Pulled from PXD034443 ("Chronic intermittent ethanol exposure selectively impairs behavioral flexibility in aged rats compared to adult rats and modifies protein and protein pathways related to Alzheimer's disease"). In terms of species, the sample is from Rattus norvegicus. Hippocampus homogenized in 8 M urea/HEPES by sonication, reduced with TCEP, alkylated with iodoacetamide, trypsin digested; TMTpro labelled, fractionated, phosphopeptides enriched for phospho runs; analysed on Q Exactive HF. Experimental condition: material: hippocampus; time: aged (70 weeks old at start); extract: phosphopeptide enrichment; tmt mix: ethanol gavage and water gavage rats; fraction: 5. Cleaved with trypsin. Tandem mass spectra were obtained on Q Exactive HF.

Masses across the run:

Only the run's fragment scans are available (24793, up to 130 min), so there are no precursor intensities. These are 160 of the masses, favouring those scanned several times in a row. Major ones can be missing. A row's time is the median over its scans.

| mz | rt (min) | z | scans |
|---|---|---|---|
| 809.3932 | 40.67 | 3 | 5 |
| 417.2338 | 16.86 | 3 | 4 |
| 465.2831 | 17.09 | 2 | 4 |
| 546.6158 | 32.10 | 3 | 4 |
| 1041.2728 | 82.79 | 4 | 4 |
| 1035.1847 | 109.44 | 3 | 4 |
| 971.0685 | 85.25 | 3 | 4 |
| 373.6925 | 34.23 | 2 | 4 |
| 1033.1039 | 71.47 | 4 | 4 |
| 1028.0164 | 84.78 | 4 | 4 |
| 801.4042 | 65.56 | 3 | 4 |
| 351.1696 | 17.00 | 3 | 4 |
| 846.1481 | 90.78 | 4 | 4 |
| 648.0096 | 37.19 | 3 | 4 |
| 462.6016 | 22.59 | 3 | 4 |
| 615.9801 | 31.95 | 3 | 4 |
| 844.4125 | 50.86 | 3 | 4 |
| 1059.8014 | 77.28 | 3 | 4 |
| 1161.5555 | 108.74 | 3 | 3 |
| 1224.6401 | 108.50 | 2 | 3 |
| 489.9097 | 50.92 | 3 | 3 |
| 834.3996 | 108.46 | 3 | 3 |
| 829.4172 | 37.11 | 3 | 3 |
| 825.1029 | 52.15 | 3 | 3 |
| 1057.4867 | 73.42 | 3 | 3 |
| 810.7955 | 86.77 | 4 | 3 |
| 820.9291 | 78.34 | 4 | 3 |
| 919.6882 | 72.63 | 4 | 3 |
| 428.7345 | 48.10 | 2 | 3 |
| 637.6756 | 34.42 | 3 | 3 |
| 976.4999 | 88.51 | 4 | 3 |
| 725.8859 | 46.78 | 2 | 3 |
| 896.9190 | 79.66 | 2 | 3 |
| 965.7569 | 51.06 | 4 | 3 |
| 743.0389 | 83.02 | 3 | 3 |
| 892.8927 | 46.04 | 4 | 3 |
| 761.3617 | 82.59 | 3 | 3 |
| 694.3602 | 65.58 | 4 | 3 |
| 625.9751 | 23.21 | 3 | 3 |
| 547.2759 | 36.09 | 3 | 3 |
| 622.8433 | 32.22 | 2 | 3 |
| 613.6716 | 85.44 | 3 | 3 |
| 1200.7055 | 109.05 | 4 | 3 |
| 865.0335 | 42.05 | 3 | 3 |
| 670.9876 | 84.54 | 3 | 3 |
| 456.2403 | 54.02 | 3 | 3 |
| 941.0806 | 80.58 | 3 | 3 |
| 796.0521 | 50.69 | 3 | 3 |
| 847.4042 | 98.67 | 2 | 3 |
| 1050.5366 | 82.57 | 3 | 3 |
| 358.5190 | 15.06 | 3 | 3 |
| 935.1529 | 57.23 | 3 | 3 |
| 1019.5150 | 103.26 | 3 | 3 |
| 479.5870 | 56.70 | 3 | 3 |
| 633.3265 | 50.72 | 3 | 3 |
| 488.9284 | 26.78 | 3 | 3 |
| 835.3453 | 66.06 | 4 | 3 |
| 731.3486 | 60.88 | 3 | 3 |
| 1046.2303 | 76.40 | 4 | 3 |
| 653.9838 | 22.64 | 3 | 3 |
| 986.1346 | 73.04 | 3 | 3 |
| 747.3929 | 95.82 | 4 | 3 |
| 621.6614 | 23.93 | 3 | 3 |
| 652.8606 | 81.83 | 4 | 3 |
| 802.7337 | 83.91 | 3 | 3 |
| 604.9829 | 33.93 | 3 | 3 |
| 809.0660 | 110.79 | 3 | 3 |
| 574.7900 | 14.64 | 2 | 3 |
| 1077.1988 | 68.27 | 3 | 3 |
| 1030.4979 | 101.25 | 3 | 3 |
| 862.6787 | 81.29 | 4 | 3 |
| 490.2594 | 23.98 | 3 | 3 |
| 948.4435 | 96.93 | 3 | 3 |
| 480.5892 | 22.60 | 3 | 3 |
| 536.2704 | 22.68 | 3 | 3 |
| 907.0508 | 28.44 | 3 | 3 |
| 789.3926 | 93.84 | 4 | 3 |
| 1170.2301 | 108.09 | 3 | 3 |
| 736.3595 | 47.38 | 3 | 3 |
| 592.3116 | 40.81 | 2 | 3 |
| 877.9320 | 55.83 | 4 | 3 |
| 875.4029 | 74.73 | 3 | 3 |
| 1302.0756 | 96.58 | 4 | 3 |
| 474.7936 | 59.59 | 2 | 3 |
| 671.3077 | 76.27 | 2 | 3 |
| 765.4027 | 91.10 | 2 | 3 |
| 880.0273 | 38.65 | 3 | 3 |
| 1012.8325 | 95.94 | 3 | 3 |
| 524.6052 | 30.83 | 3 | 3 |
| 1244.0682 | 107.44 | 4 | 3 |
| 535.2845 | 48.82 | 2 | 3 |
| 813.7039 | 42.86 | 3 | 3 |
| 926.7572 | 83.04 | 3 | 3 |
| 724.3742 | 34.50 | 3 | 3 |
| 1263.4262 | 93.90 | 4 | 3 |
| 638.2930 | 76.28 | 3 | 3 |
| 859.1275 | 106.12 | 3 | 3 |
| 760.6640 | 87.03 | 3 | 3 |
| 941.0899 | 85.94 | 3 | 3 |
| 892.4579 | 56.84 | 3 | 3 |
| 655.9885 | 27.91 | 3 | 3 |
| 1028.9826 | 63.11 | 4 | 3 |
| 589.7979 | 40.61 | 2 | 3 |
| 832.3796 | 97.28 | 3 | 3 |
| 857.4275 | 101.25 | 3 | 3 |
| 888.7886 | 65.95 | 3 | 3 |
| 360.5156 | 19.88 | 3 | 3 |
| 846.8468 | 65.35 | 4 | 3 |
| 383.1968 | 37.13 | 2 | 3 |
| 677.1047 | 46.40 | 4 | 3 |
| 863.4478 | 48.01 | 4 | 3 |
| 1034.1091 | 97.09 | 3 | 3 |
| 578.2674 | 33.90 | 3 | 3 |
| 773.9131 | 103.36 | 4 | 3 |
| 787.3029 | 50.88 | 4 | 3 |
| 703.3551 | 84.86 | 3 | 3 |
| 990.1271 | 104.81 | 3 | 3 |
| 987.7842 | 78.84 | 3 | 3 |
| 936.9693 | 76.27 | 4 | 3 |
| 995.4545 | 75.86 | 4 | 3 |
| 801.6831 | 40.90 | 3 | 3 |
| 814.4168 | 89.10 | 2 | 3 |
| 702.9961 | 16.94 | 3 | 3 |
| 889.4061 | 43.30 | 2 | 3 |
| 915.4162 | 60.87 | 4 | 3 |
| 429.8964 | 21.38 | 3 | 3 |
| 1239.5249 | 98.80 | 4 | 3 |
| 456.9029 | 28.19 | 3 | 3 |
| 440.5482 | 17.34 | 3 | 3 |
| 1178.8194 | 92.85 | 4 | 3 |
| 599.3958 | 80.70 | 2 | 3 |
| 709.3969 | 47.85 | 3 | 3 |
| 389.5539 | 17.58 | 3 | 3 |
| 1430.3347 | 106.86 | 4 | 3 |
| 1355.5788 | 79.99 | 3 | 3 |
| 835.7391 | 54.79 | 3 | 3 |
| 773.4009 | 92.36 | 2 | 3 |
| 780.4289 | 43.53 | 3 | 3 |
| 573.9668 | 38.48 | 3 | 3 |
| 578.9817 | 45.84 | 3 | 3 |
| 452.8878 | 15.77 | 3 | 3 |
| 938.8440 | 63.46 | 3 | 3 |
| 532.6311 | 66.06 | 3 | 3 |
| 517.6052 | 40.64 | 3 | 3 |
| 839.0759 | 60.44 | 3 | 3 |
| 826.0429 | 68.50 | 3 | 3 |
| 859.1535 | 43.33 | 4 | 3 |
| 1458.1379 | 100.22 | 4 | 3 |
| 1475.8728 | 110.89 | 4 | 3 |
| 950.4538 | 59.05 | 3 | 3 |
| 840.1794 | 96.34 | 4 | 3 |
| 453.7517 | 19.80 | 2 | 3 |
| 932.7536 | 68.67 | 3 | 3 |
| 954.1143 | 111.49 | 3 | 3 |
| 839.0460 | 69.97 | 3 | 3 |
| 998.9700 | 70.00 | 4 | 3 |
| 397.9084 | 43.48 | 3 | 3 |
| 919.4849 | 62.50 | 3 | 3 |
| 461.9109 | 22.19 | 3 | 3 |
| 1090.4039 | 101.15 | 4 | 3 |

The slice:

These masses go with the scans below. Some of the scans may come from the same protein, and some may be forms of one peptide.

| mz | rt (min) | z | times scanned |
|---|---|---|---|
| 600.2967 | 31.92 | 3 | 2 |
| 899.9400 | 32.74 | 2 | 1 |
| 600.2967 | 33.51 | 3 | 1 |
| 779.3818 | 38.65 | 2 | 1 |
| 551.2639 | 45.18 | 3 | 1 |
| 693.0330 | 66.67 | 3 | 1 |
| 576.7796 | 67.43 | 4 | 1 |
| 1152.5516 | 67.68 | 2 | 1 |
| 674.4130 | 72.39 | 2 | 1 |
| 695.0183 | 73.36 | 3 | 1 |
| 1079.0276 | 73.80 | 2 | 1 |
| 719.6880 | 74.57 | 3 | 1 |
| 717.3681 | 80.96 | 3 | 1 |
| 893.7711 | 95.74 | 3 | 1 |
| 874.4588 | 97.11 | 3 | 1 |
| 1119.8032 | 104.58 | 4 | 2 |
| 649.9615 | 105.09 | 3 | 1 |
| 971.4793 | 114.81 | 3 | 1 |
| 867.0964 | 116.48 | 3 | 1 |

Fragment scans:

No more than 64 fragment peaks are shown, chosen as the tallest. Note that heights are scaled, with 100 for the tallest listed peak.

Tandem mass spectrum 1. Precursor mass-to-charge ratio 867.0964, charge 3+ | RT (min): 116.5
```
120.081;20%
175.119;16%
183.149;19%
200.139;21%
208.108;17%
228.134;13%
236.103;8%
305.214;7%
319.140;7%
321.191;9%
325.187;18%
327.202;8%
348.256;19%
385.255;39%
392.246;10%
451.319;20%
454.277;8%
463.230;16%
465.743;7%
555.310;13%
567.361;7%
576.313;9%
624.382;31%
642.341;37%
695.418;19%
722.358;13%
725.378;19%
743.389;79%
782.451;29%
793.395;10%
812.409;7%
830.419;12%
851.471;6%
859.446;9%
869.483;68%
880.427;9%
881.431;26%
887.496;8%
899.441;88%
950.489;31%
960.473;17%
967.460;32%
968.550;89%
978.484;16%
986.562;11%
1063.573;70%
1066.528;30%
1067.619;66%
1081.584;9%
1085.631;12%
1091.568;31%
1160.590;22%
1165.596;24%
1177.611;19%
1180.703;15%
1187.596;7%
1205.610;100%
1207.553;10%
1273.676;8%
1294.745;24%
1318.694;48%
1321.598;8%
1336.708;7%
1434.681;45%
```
Interpretation: [TMTpro]-SYSTSS[Phospho]PINIVVSSAGLS[Phospho]PIR - confident
From: Catenin delta 2 (Ctnnd2, F1M787)
Fragment ions:
ion	m/z
y10-H3PO4	968.550
b6-H3PO4	899.441
b4	743.389
y9-H3PO4	869.483
y11-H3PO4	1067.619
b10	1434.681
y3	385.255
b3	642.341
y9	967.460
y6-H3PO4	624.382
y10	1066.528
y8-H3PO4	782.451
y11	1165.596
y13-H3PO4	1294.745
int IN-CO	200.139
y7-H3PO4	695.418
b4-H2O	725.378
int PIN	325.187
y1	175.119
y12-H3PO4	1180.703
int IN	228.134
b2	555.310
y6	722.358
b5	830.419
y7	793.395
b8	1207.553
b1	392.246
y8	880.427
int NIV	327.202
y4-H3PO4	454.277
b9	1321.598
tag ion	305.214
b10-H3PO4	1336.708
b5-H2O	812.409
y5-H3PO4	567.361

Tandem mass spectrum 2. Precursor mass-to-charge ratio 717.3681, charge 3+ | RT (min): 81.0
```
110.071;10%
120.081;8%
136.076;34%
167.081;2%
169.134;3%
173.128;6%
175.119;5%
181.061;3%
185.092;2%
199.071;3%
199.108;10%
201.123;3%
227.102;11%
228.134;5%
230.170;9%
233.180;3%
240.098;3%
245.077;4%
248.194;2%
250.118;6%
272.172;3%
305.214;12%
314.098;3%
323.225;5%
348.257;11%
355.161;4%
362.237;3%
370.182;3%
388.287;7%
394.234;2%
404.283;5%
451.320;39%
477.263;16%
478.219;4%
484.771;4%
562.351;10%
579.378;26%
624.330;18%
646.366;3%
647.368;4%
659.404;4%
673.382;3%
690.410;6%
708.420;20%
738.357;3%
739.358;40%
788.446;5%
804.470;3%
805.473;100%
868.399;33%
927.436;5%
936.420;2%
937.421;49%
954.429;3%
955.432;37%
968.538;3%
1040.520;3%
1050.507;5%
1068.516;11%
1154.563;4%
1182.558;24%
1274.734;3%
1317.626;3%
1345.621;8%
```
Interpretation: [TMTpro]-GDFDESLNYPEQK[TMTpro] - confident
From: Vacuolar protein sorting-associated protein 29 (Vps29, B2RZ78)
Fragment ions:
ion	m/z
y4	805.473
b6-H2O	937.421
b4	739.358
y1	451.320
b6	955.432
imm Y	136.076
b5	868.399
y2	579.378
b8	1182.558
y3	708.420
b3	624.330
b2	477.263
tag ion	305.214
int PE	227.102
b7	1068.516
y2-NH3	562.351
int PE-CO	199.108
b9	1345.621
imm F	120.081
int SL-CO	173.128
y3-H2O	690.410
int LN	228.134
b7-H2O	1050.507
a6	927.436
y4-NH3	788.446
int PEQ	355.161
y5²⁺	484.771
int DE	245.077
a8	1154.563
int SL	201.123
b1	362.237
a7	1040.520
y5	968.538
a9	1317.626
y4-H2O²⁺	394.234

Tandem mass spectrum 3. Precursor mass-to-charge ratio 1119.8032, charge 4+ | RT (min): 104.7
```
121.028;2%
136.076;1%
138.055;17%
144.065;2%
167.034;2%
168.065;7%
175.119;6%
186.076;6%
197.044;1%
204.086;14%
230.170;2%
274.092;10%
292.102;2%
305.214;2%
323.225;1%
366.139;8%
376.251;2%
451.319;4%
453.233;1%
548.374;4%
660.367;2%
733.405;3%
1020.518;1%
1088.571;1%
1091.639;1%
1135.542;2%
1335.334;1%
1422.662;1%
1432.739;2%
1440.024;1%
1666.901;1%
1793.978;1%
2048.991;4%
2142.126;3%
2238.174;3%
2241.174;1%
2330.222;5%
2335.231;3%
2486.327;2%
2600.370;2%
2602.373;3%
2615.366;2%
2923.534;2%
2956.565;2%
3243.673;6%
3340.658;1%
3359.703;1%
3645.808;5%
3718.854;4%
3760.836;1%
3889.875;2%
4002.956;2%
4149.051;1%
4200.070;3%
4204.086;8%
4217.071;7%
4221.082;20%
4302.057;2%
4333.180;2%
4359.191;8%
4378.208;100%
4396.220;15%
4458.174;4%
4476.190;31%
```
Interpretation: [TMTpro]-ALEDTADDTGELVEERPPFPAATAPLAQPERGS[Phospho]LGSLDR - tentative; or [TMTpro]-ALEDTADDTGELVEERPPFPAAT[Phospho]APLAQPERGSLGSLDR - tentative
Positional isomers that this scan does not fully resolve.
From: Splicing regulator ARVCF (Arvcf, B4F7F3)
Fragment ions, taking the likeliest candidate:
ion	m/z
p	4476.190
b38-H3PO4	4204.086
y1	175.119
y31-H3PO4	3243.673
y35-H3PO4	3645.808
y23-H3PO4	2330.222
b33-H3PO4	3718.854
b16	2048.991
b4	733.405
b38	4302.057
b8	1135.542
b1	376.251
y25-H3PO4	2615.366
y38-H3PO4	4002.956
y6	660.367
y28-H3PO4	2956.565
tag ion	305.214
y37-H3PO4	3889.875
y24-H3PO4	2486.327
y36-H3PO4	3760.836
b11	1422.662
b7	1020.518

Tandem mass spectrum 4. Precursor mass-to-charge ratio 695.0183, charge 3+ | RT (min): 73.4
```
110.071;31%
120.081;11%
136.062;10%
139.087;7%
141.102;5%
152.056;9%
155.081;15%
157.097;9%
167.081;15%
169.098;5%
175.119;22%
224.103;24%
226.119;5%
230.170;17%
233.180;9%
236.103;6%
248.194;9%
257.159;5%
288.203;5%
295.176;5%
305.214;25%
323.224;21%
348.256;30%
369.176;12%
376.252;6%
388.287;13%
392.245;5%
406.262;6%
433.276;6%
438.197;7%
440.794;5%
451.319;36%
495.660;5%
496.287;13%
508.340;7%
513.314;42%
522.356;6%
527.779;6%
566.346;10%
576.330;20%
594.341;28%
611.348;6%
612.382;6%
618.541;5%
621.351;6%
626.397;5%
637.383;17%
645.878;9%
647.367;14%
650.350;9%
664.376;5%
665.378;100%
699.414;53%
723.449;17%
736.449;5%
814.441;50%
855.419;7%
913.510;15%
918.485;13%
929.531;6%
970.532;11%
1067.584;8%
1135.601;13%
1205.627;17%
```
Interpretation: [TMTpro]-TSTAPSS[Phospho]PGVDSVPLQR - leaning; or [TMTpro]-TSTAPS[Phospho]SPGVDSVPLQR - doubtful
Positional isomers that this scan does not fully resolve.
From: Catenin delta 2 (Ctnnd2, F1M787)
Fragment ions, taking the likeliest candidate:
ion	m/z
b4	665.378
y6	699.414
y7	814.441
y4	513.314
b3	594.341
tag ion	305.214
y1	175.119
b3-H2O	576.330
a4	637.383
int PG	155.081
y8	913.510
b4-H2O	647.367
b7-H3PO4	918.485
y4-NH3	496.287
int PGVD	369.176
y9	970.532
a3	566.346
int GV	157.097
y10	1067.584
b1	406.262
y5	612.382
int AP-CO	141.102
y4²⁺	257.159
int AP	169.098

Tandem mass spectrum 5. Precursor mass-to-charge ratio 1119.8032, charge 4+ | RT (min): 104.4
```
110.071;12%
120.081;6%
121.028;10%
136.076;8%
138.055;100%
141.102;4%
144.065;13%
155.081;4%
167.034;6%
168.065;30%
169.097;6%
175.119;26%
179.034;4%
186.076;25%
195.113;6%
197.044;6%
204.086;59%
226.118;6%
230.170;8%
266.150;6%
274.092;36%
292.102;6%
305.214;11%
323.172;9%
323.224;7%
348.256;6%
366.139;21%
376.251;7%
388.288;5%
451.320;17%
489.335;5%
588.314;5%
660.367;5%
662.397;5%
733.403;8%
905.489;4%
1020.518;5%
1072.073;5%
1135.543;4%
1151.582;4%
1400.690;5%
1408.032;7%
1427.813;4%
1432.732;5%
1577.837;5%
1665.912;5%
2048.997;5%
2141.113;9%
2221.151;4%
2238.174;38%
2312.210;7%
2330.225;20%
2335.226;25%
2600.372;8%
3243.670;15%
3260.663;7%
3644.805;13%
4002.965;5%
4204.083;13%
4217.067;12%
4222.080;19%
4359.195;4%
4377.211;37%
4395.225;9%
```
Interpretation: [TMTpro]-ALEDTADDTGELVEERPPFPAATAPLAQPERGS[Phospho]LGSLDR - leaning; or [TMTpro]-ALEDTADDTGELVEERPPFPAAT[Phospho]APLAQPERGSLGSLDR - doubtful; or [TMTpro]-ALEDTADDTGELVEERPPFPAATAPLAQPERGSLGS[Phospho]LDR - doubtful
Positional isomers that this scan does not fully resolve.
From: Splicing regulator ARVCF (Arvcf, B4F7F3)
Fragment ions, taking the likeliest candidate:
ion	m/z
y1	175.119
y23-H3PO4	2330.225
y31-H3PO4	3243.670
b38-H3PO4	4204.083
tag ion	305.214
b4	733.403
b1	376.251
a1	348.256
imm F	120.081
b16	2048.997
y6	660.367
y15-H3PO4	1577.837
y38-H3PO4	4002.965
b2	489.335
b7	1020.518
b8	1135.543
b6	905.489

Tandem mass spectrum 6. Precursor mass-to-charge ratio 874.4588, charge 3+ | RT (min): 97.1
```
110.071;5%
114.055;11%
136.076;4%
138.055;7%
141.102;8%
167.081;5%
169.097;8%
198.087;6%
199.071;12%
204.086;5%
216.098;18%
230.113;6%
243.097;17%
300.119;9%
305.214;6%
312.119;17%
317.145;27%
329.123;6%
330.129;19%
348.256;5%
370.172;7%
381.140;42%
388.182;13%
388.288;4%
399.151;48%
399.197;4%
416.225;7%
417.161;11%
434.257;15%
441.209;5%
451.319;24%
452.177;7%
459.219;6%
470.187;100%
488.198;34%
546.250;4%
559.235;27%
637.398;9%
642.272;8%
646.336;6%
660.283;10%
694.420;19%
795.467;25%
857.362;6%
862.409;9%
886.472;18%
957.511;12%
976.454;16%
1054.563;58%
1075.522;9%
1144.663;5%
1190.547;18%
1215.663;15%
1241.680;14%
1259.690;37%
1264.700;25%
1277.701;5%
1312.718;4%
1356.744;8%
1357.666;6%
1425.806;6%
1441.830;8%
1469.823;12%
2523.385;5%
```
Interpretation: [TMTpro]-LRLEAS[Phospho]TSDPLPAGGGSVLPGSR - tentative; or [TMTpro]-LRLEASTS[Phospho]DPLPAGGGSVLPGSR - doubtful; or [TMTpro]-LRLEAST[Phospho]SDPLPAGGGSVLPGSR - doubtful
Positional isomers that this scan does not fully resolve.
From: RCG57798, isoform CRA_a (rCG_57798, A6JHL9)
Fragment ions, taking the likeliest candidate:
ion	m/z
b6	1054.563
b9-H3PO4	1259.690
y14	1264.700
y10	886.472
y11	957.511
b11-H3PO4	1469.823
int SDP	300.119
b10-H3PO4	1356.744
y4	416.225
tag ion	305.214
b9	1357.666
b8-H3PO4	1144.663
y4-NH3	399.197

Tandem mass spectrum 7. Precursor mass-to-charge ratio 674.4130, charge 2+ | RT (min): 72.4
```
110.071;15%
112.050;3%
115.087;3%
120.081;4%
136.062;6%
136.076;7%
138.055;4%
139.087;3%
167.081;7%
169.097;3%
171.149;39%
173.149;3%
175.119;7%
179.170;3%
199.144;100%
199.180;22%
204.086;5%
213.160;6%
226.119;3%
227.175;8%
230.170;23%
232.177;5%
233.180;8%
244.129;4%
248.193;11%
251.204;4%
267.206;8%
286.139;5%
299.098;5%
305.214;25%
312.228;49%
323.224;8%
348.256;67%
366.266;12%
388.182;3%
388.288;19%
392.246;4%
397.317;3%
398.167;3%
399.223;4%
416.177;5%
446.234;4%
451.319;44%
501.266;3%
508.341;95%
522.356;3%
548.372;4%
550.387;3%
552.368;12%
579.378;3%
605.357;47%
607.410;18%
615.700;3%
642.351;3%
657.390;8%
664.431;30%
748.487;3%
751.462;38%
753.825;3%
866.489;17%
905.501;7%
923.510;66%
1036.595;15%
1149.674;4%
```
Interpretation: VVLIGDSGVGK[TMTpro] - confident
From: Ras-related protein Rab-11A (Rab11a, P62494) (or a close relative)
Fragment ions:
ion	m/z
b2	199.144
y2	508.341
y7	923.510
b3	312.228
y1	451.319
a2	171.149
y5	751.462
y4	664.431
tag ion	305.214
int LI-CO	199.180
y3	607.410
y6	866.489
y8	1036.595
int LI	227.175
y7-H2O	905.501
int VL	213.160
int IGD	286.139
int LIGD	399.223
y9	1149.674
int SGV	244.129
int SGV-H2O	226.119

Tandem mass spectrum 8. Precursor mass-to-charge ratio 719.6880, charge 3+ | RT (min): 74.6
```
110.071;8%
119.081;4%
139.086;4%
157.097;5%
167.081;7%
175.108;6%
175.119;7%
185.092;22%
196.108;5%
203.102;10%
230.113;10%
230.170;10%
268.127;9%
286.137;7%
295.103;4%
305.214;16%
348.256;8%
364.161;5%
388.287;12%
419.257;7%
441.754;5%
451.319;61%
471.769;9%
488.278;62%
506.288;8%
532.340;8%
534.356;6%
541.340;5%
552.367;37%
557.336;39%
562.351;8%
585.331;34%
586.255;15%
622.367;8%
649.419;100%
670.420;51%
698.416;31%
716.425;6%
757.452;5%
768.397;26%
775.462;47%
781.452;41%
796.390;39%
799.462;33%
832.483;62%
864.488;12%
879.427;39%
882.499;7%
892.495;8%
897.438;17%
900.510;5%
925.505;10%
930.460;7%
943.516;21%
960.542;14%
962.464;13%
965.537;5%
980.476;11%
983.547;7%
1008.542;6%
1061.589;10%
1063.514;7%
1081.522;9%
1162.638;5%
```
Interpretation: [TMTpro]-GGS[Phospho]PLTTTQGGS[Phospho]PTK[TMTpro] - confident
From: Catenin delta 2 (Ctnnd2, F1M787)
Fragment ions:
ion	m/z
y3	649.419
y6-H3PO4	832.483
b3-H3PO4	488.278
y1	451.319
y5-H3PO4	775.462
b5	796.390
b6-H2O	879.427
y2	552.367
b4-H3PO4	585.331
b6-H3PO4	799.462
b5-H3PO4	698.416
a5	768.397
int TT-H2O	185.092
b6	897.438
tag ion	305.214
b3	586.255
y7-H3PO4	960.542
b7-H2O	980.476
y8-H3PO4	1061.589
int TQ	230.113
int TT	203.102
b8-H2O	1081.522
y6	930.460
b2	419.257
int TT-CO	175.108
y2-H2O	534.356
b7-H3PO4	900.510
y9-H3PO4	1162.638

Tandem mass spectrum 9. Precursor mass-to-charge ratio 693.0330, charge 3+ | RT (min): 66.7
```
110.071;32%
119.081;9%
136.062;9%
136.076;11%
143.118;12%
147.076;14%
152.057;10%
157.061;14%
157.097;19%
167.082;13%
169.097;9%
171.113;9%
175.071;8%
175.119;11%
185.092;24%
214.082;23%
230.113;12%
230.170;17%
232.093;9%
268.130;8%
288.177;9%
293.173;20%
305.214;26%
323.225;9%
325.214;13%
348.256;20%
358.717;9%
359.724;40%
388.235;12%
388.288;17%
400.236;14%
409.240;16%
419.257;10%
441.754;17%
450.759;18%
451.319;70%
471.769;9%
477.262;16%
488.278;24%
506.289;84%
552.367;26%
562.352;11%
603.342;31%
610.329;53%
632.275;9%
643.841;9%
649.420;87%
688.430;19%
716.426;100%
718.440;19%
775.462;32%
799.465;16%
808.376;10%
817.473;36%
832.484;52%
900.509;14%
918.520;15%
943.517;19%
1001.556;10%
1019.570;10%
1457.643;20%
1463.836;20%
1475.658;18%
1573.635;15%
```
Compared with scan 8, this peptide measures about 79.97 Da lighter. Shared peaks include scan 8's b2, y1, y2 and y3. Shifted by that mass: scan 8's b3 to 506.289, b5 to 716.426, b6 to 817.473.
Interpretation: [TMTpro]-GGSPLTTTQGGS[Phospho]PTK[TMTpro] - confident
From: Catenin delta 2 (Ctnnd2, F1M787)
Fragment ions:
ion	m/z
b5	716.426
y3	649.420
b3	506.289
y1	451.319
y6-H3PO4	832.484
y4-H3PO4²⁺	359.724
b6	817.473
y5-H3PO4	775.462
b4	603.342
tag ion	305.214
y2	552.367
int SP	185.092
b3-H2O	488.278
int SP-CO	157.097
y4-H3PO4	718.440
a5	688.430
b6-H2O	799.465
b7	918.520
b7-H2O	900.509
int SP-H2O	167.082
y3²⁺	325.214
int TQ	230.113
y5-H3PO4²⁺	388.235
b8-H2O	1001.556
b8	1019.570
b2	419.257

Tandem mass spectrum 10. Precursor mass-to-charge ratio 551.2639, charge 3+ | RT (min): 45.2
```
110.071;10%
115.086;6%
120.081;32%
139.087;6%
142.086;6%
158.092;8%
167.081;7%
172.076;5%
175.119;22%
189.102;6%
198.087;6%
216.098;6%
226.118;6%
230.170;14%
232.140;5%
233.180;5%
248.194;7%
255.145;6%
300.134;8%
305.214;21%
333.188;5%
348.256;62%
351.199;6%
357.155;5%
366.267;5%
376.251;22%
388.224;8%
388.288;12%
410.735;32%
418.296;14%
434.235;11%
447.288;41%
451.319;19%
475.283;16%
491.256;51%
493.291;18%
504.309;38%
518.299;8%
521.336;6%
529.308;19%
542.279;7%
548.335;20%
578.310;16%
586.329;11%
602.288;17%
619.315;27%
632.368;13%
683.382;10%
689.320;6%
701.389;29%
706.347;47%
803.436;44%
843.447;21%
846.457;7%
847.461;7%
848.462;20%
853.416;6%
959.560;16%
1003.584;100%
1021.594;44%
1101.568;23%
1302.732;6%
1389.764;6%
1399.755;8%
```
Interpretation: [TMTpro]-AAGQS[Phospho]FSQGTTGR - confident
From: Catenin delta 2 (Ctnnd2, F1M787)
Fragment ions:
ion	m/z
a1	348.256
y5	491.256
y7	706.347
b2	447.288
b3	504.309
imm F	120.081
b5-H3PO4	701.389
y6	619.315
b1	376.251
y1	175.119
tag ion	305.214
b6-H3PO4	848.462
y6-NH3	602.288
b4	632.368
y4	434.235
y1-NH3	158.092
y7-NH3	689.320
int SQ	216.098
y8	853.416
int SQ-H2O	198.087
y2	232.140
y3	333.188

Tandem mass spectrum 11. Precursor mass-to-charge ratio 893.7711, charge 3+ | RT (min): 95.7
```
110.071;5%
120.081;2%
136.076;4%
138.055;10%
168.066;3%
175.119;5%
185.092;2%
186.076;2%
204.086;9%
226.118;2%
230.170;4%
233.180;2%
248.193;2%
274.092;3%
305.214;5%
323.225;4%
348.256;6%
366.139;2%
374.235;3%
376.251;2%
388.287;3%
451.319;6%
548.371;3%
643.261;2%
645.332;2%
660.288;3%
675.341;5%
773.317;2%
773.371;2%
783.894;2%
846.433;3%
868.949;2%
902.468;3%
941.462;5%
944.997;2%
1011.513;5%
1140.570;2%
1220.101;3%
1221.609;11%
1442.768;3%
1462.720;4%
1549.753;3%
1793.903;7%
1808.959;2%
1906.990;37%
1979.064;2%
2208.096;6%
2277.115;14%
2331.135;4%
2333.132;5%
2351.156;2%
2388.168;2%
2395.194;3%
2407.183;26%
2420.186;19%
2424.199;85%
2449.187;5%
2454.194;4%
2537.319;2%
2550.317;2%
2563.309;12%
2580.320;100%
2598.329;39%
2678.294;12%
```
Interpretation: [TMTpro]-S[Phospho]WDLGGISPSRPTPALGPGC[Carbamidomethyl]NR - confident
From: RCG57798, isoform CRA_a (rCG_57798, A6JHL9)
Fragment ions:
ion	m/z
y19	1906.990
y18	1793.903
y21	2208.096
y1	175.119
b3-H3PO4	675.341
tag ion	305.214
y20²⁺	1011.513
y9	941.462
y14-NH3	1462.720
b6-H3PO4	902.468
y6	660.288
b11-H3PO4	1442.768
y15-NH3	1549.753
b17-H3PO4	1979.064
y15²⁺	783.894
y19-H2O²⁺	944.997
y6-NH3	643.261
y17²⁺	868.949
y7	773.371
b15-H3PO4	1808.959
b3	773.317

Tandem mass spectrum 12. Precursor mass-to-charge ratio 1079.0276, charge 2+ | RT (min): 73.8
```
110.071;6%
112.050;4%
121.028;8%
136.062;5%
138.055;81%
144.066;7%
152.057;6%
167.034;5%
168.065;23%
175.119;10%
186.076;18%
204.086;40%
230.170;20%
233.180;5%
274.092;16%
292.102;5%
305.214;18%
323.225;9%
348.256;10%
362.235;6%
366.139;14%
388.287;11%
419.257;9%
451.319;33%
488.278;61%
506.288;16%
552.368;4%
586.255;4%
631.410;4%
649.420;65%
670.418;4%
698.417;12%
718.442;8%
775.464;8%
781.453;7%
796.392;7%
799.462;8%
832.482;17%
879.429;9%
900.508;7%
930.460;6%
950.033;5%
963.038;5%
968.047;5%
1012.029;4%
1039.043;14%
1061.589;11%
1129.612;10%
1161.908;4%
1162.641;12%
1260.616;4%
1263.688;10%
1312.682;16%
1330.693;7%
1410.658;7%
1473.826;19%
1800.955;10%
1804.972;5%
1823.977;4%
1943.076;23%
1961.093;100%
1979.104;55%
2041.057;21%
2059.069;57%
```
The same neutral mass as scan 8, at another charge. Recurring here: scan 8's b2, b3, b5, y1, y2, y3 and y6.
Interpretation: [TMTpro]-GGS[Phospho]PLTTTQGGS[Phospho]PTK[TMTpro] - confident
From: Catenin delta 2 (Ctnnd2, F1M787)
Fragment ions:
ion	m/z
y3	649.420
b3-H3PO4	488.278
y1	451.319
y12-H3PO4	1473.826
tag ion	305.214
y6-H3PO4	832.482
y9-H3PO4	1162.641
b5-H3PO4	698.417
y8-H3PO4	1061.589
y10-H3PO4	1263.688
b9-H3PO4	1129.612
b6-H2O	879.429
b2	419.257
y5-H3PO4	775.464
b6-H3PO4	799.462
y4-H3PO4	718.442
b12-H3PO4	1410.658
b7-H3PO4	900.508
b5	796.392
b1	362.235
y6	930.460
y2	552.368
y9	1260.616
b3	586.255
y3-H2O	631.410

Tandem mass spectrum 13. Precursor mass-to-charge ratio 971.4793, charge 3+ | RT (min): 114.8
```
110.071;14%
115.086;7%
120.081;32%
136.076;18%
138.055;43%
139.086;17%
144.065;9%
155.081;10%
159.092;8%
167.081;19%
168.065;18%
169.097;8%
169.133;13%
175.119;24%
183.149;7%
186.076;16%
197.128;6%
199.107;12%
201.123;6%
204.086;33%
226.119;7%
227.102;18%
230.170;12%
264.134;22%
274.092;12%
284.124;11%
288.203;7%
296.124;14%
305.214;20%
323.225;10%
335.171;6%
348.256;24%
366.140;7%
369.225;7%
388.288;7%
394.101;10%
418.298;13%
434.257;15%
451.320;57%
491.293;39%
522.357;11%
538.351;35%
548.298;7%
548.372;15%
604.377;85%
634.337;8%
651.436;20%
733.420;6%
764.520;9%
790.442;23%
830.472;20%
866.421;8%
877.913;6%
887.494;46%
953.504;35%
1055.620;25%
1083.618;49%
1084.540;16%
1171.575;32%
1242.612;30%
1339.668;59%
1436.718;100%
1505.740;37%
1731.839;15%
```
Interpretation: [TMTpro]-WLPEGPVPQ[Deamidated]S[Phospho]PPASMYGSTGSLIR - fairly confident
From: RCG57798, isoform CRA_a (rCG_57798, A6JHL9)
Fragment ions:
ion	m/z
y14	1436.718
b2	604.377
y13	1339.668
b7	1083.618
b5	887.494
b1	491.293
y15-H3PO4	1505.740
y9	953.504
y11	1171.575
y12	1242.612
a7	1055.620
y1	175.119
y8	790.442
b4	830.472
tag ion	305.214
imm Y	136.076
int PE	227.102
y10	1084.540
y17-H3PO4	1731.839
int PV-CO	169.133
int PE-CO	199.107
int PEG	284.124
int PQ[Deamidated]S[Phospho]	394.101
int GP	155.081
y17-H3PO4²⁺	866.421
imm W	159.092
int PA	169.097
y2	288.203
int PV	197.128
y7	733.420
int SL	201.123

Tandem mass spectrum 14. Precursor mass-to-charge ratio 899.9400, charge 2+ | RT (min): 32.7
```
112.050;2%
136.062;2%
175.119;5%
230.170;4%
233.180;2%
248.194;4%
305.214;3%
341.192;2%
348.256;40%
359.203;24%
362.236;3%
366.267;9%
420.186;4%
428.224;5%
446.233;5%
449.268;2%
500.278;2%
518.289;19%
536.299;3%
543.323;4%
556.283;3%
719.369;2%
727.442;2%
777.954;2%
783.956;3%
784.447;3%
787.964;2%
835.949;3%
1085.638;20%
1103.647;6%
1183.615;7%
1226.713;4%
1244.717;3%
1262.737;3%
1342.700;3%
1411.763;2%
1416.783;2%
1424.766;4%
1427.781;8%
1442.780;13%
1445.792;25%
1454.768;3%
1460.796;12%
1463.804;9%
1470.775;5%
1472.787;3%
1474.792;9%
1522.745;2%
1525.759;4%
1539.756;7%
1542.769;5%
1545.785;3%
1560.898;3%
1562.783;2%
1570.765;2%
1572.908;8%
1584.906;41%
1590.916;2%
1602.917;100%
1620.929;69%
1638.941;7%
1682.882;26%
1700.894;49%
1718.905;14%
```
Interpretation: [TMTpro]-GSS[Phospho]PK[TMTpro]QS[Phospho]PSR - fairly confident
From: Catenin delta 2 (Ctnnd2, F1M787)
Fragment ions:
ion	m/z
y3	359.203
y7-H3PO4	1085.638
b3-H3PO4	518.289
y7	1183.615
y1	175.119
y4-H3PO4	428.224
y7-H3PO4²⁺	543.323
tag ion	305.214
b7-H3PO4	1342.700
b1	362.236
y5-H3PO4	556.283
b2	449.268
y3-H2O	341.192

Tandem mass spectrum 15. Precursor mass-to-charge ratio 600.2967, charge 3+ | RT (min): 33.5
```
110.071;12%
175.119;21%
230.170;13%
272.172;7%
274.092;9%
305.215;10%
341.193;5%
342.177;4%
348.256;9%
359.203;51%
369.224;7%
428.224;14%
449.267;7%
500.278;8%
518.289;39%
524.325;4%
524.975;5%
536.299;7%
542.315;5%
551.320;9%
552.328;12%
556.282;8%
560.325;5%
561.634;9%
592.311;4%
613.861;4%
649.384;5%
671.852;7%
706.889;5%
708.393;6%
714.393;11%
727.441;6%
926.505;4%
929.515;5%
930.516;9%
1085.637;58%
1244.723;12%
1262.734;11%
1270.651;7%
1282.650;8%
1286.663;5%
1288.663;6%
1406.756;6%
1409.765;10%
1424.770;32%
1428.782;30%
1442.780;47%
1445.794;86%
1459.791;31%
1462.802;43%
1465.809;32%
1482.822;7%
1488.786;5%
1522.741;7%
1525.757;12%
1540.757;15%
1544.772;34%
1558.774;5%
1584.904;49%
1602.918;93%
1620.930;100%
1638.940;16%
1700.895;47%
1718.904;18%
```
The same neutral mass as scan 14, at another charge. The peaks in common include scan 14's b2, y1 and y3.
Interpretation: [TMTpro]-GSS[Phospho]PK[TMTpro]QS[Phospho]PSR - confident
From: Catenin delta 2 (Ctnnd2, F1M787)
Fragment ions:
ion	m/z
y7-H3PO4	1085.637
y3	359.203
b3-H3PO4	518.289
y1	175.119
y4-H3PO4	428.224
tag ion	305.215
y5-H3PO4	556.282
b2	449.267
b7-H3PO4²⁺	671.852
y3-H2O	341.193
y7²⁺	592.311
y3-NH3	342.177
b5-H3PO4²⁺	524.325

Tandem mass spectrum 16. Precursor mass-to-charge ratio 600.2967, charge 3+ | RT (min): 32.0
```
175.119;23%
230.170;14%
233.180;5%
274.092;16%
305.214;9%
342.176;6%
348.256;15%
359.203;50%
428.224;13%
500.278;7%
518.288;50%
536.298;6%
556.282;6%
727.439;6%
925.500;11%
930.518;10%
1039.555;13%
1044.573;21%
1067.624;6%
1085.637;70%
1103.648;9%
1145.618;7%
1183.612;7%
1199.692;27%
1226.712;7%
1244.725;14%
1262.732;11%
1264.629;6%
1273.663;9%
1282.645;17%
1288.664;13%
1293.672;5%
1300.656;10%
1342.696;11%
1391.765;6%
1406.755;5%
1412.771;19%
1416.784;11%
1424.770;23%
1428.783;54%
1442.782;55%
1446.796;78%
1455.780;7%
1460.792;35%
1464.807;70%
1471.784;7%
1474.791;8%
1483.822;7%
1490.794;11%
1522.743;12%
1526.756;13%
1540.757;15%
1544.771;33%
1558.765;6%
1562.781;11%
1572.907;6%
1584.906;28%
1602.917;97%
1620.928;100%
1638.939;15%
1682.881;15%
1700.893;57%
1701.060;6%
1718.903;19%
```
The same neutral mass as scan 14, at another charge. The peaks in common include that scan's y1, y3 and y7.
Interpretation: [TMTpro]-GSS[Phospho]PK[TMTpro]QS[Phospho]PSR - fairly confident; or [TMTpro]-GS[Phospho]SPK[TMTpro]QS[Phospho]PSR - doubtful
Positional isomers that this scan does not fully resolve.
From: Catenin delta 2 (Ctnnd2, F1M787)
Fragment ions, taking the likeliest candidate:
ion	m/z
y7-H3PO4	1085.637
y3	359.203
b3-H3PO4	518.288
y1	175.119
y4-H3PO4	428.224
b7-H3PO4	1342.696
tag ion	305.214
y7	1183.612
b5	1145.618
y5-H3PO4	556.282
y3-NH3	342.176

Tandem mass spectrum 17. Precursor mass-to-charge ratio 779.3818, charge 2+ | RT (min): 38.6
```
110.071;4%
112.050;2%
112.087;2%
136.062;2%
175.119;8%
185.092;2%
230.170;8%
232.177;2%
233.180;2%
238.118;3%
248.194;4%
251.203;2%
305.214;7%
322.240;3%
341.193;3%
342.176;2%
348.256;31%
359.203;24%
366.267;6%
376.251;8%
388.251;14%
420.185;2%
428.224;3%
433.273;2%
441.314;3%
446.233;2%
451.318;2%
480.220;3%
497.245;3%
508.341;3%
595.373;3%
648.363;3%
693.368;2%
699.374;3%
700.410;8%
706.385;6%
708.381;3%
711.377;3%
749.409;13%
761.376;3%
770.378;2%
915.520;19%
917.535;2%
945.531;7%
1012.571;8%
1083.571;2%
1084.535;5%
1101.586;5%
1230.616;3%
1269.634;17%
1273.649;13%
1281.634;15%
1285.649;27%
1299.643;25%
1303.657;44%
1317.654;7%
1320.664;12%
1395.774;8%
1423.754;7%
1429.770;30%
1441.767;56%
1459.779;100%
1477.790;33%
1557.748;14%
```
Interpretation: [TMTpro]-AGGGTTPVSS[Phospho]PSR - leaning; or [TMTpro]-AGGGTTPVS[Phospho]SPSR - doubtful
Positional isomers that this scan does not fully resolve.
From: Microtubule crosslinking factor 1 (Mtcl1, A0A8I6AVZ7)
Fragment ions, taking the likeliest candidate:
ion	m/z
a1	348.256
y3	359.203
p	1557.748
b6	749.409
y1	175.119
b1	376.251
b8	945.531
tag ion	305.214
y12-H3PO4	1084.535
b10-H3PO4	1101.586
y7-H3PO4	711.377
b5	648.363
y4-H3PO4	428.224
y3-H2O	341.193
y3-NH3	342.176
a8	917.535
p-H2O²⁺	770.378
b2	433.273
imm R-NH3	112.087

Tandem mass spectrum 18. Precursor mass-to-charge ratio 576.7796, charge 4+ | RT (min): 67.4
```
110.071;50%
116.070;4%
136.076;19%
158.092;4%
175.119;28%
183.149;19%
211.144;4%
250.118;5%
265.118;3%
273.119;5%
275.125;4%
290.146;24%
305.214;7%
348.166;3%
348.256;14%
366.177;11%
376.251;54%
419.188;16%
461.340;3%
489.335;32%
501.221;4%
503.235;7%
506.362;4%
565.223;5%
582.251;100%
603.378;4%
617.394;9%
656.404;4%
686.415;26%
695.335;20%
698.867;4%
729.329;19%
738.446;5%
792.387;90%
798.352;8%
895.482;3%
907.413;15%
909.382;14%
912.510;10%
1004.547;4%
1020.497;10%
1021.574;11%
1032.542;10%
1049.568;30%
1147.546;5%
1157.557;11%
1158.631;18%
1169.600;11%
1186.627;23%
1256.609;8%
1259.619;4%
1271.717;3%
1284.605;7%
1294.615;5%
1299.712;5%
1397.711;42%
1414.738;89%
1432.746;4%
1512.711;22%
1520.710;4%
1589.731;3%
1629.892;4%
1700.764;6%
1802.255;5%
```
Interpretation: [TMTpro]-ALQS[Phospho]PEHHIDPIYEDR - confident
From: Catenin delta 2 (Ctnnd2, F1M787)
Fragment ions:
ion	m/z
y4	582.251
y6	792.387
b10-H3PO4	1414.738
b1	376.251
imm H	110.071
b2	489.335
b7-H3PO4	1049.568
y1	175.119
b4-H3PO4	686.415
y2	290.146
b8-H3PO4	1186.627
b10	1512.711
y5	695.335
int PI-CO	183.149
int PEHHID	729.329
imm Y	136.076
y3	419.188
y7	907.413
a1	348.256
int HID	366.177
y9	1157.557
y8	1020.497
b6-H3PO4	912.510
b3	617.394
a8	1256.609
int HHID	503.235
tag ion	305.214
b8	1284.605
y4-NH3	565.223
y2-NH3	273.119
b9-H3PO4	1299.712
b7	1147.546
y10	1294.615
int PI	211.144
int HH	275.125
int PEHH	501.221
y1-NH3	158.092
y12	1520.710
a2	461.340
y13-H3PO4	1589.731

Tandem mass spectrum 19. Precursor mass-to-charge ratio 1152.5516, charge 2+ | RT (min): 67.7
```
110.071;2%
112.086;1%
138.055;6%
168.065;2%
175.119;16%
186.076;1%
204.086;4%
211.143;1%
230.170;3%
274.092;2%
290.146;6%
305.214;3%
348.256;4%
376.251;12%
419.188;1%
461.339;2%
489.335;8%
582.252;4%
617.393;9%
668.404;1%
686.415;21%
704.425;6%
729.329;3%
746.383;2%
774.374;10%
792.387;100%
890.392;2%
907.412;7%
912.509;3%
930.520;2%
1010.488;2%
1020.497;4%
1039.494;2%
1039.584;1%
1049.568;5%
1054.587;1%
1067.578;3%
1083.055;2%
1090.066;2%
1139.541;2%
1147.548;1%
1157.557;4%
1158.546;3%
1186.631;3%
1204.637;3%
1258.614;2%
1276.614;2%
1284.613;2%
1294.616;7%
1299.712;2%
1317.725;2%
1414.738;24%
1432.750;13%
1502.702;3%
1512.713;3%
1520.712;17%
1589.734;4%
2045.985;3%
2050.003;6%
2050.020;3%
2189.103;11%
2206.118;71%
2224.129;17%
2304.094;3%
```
Same neutral mass as scan 18, at another charge and at about the same time. Shared peaks include scan 18's y3, y4, y6, y7, y8, y9, y10 and y12.
Interpretation: [TMTpro]-ALQS[Phospho]PEHHIDPIYEDR - confident
From: Catenin delta 2 (Ctnnd2, F1M787)
Fragment ions:
ion	m/z
y6	792.387
b10-H3PO4	1414.738
b4-H3PO4	686.415
y12	1520.712
y1	175.119
b1	376.251
y6-H2O	774.374
b3	617.393
b2	489.335
y10	1294.616
y7	907.412
y2	290.146
b7-H3PO4	1049.568
y9	1157.557
y13-H3PO4	1589.734
y4	582.252
y8	1020.497
a1	348.256
b8-H3PO4	1186.631
b6-H3PO4	912.509
p	2304.094
y12-H2O	1502.702
tag ion	305.214
int PEHHID	729.329
b10	1512.713
imm H	110.071
b9-H3PO4	1299.712
y9-H2O	1139.541
y10-H2O	1276.614
b8	1284.613
y7-NH3	890.392
a2	461.339
b6	1010.488
y3	419.188
imm R-NH3	112.086
b7	1147.548
int PI	211.143

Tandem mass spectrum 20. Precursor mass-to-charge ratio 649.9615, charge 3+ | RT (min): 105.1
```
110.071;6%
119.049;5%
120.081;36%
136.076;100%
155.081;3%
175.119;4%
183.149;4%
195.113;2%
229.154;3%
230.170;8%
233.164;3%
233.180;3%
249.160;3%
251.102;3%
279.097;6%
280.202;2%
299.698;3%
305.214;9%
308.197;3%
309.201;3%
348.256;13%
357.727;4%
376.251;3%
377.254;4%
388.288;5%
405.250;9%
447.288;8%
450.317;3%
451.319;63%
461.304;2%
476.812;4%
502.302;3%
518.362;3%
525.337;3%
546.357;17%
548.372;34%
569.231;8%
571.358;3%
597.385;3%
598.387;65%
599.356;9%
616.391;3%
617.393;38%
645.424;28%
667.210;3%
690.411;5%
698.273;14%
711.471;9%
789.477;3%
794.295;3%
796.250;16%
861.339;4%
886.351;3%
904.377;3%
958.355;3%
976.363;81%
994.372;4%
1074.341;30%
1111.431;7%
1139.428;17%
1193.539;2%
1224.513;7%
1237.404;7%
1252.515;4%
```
Interpretation: [Acetyl]-GT[Phospho]RDDEYDYLFK[TMTpro] - confident
From: Ras-related protein Rab-11A (Rab11a, P62494) (or a close relative)
Fragment ions:
ion	m/z
imm Y	136.076
b8-H3PO4	976.363
y2	598.387
y1	451.319
imm F	120.081
b8	1074.341
b9-H3PO4	1139.428
b6	796.250
b6-H3PO4	698.273
tag ion	305.214
y3	711.471
b5-H3PO4	569.231
b9	1237.404
int YD	279.097
b7-H3PO4	861.339
b10-H3PO4	1252.515
b5	667.210
y2²⁺	299.698
int YD-CO	251.102

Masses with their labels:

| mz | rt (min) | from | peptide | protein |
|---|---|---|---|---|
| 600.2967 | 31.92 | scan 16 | [TMTpro]-GSS[Phospho]PK[TMTpro]QS[Phospho]PSR (site uncertain) | Ctnnd2 |
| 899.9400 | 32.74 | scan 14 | [TMTpro]-GSS[Phospho]PK[TMTpro]QS[Phospho]PSR | Ctnnd2 |
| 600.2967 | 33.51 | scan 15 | [TMTpro]-GSS[Phospho]PK[TMTpro]QS[Phospho]PSR | Ctnnd2 |
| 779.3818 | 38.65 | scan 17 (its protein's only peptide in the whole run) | [TMTpro]-AGGGTTPVSS[Phospho]PSR (site uncertain) | Mtcl1 (rests on one peptide) |
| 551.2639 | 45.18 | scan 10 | [TMTpro]-AAGQS[Phospho]FSQGTTGR | Ctnnd2 |
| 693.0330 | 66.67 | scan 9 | [TMTpro]-GGSPLTTTQGGS[Phospho]PTK[TMTpro] | Ctnnd2 |
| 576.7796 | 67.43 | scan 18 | [TMTpro]-ALQS[Phospho]PEHHIDPIYEDR | Ctnnd2 |
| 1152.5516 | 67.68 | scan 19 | [TMTpro]-ALQS[Phospho]PEHHIDPIYEDR | Ctnnd2 |
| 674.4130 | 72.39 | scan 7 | VVLIGDSGVGK[TMTpro] | Rab11a (or a close relative) |
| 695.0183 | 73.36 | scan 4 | [TMTpro]-TSTAPSS[Phospho]PGVDSVPLQR (site uncertain) | Ctnnd2 |
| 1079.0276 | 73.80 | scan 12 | [TMTpro]-GGS[Phospho]PLTTTQGGS[Phospho]PTK[TMTpro] | Ctnnd2 |
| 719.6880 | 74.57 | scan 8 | [TMTpro]-GGS[Phospho]PLTTTQGGS[Phospho]PTK[TMTpro] | Ctnnd2 |
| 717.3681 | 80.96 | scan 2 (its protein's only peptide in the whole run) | [TMTpro]-GDFDESLNYPEQK[TMTpro] | Vps29 (rests on one peptide) |
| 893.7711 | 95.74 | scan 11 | [TMTpro]-S[Phospho]WDLGGISPSRPTPALGPGC[Carbamidomethyl]NR | RCG57798, isoform CRA_a (A6JHL9) |
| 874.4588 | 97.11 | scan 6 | [TMTpro]-LRLEAS[Phospho]TSDPLPAGGGSVLPGSR (site uncertain) | RCG57798, isoform CRA_a (A6JHL9) |
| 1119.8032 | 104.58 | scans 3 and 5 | [TMTpro]-ALEDTADDTGELVEERPPFPAATAPLAQPERGS[Phospho]LGSLDR (site uncertain) | Arvcf |
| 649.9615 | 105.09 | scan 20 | [Acetyl]-GT[Phospho]RDDEYDYLFK[TMTpro] | Rab11a (or a close relative) |
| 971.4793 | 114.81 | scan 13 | [TMTpro]-WLPEGPVPQ[Deamidated]S[Phospho]PPASMYGSTGSLIR | RCG57798, isoform CRA_a (A6JHL9) |
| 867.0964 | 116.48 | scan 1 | [TMTpro]-SYSTSS[Phospho]PINIVVSSAGLS[Phospho]PIR | Ctnnd2 |

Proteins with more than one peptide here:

- Scans 1, 4, 8, 9, 10, 12, 14, 15, 16, 18 and 19: 6 peptides of Catenin delta 2 (Ctnnd2, F1M787). These scans cover residues 197-209, 262-276, 294-303, 307-327, 409-424 and 452-468 of its 1247 residues.
- Scans 6, 11 and 13: 3 peptides of RCG57798, isoform CRA_a (rCG_57798, A6JHL9). These scans cover residues 25-48, 126-147 and 149-171 of its 923 residues.
- Scans 7 and 20: 2 peptides of Ras-related protein Rab-11A (Rab11a, P62494). These scans cover residues 2-24 of its 216 residues. Each could also come from a close relative.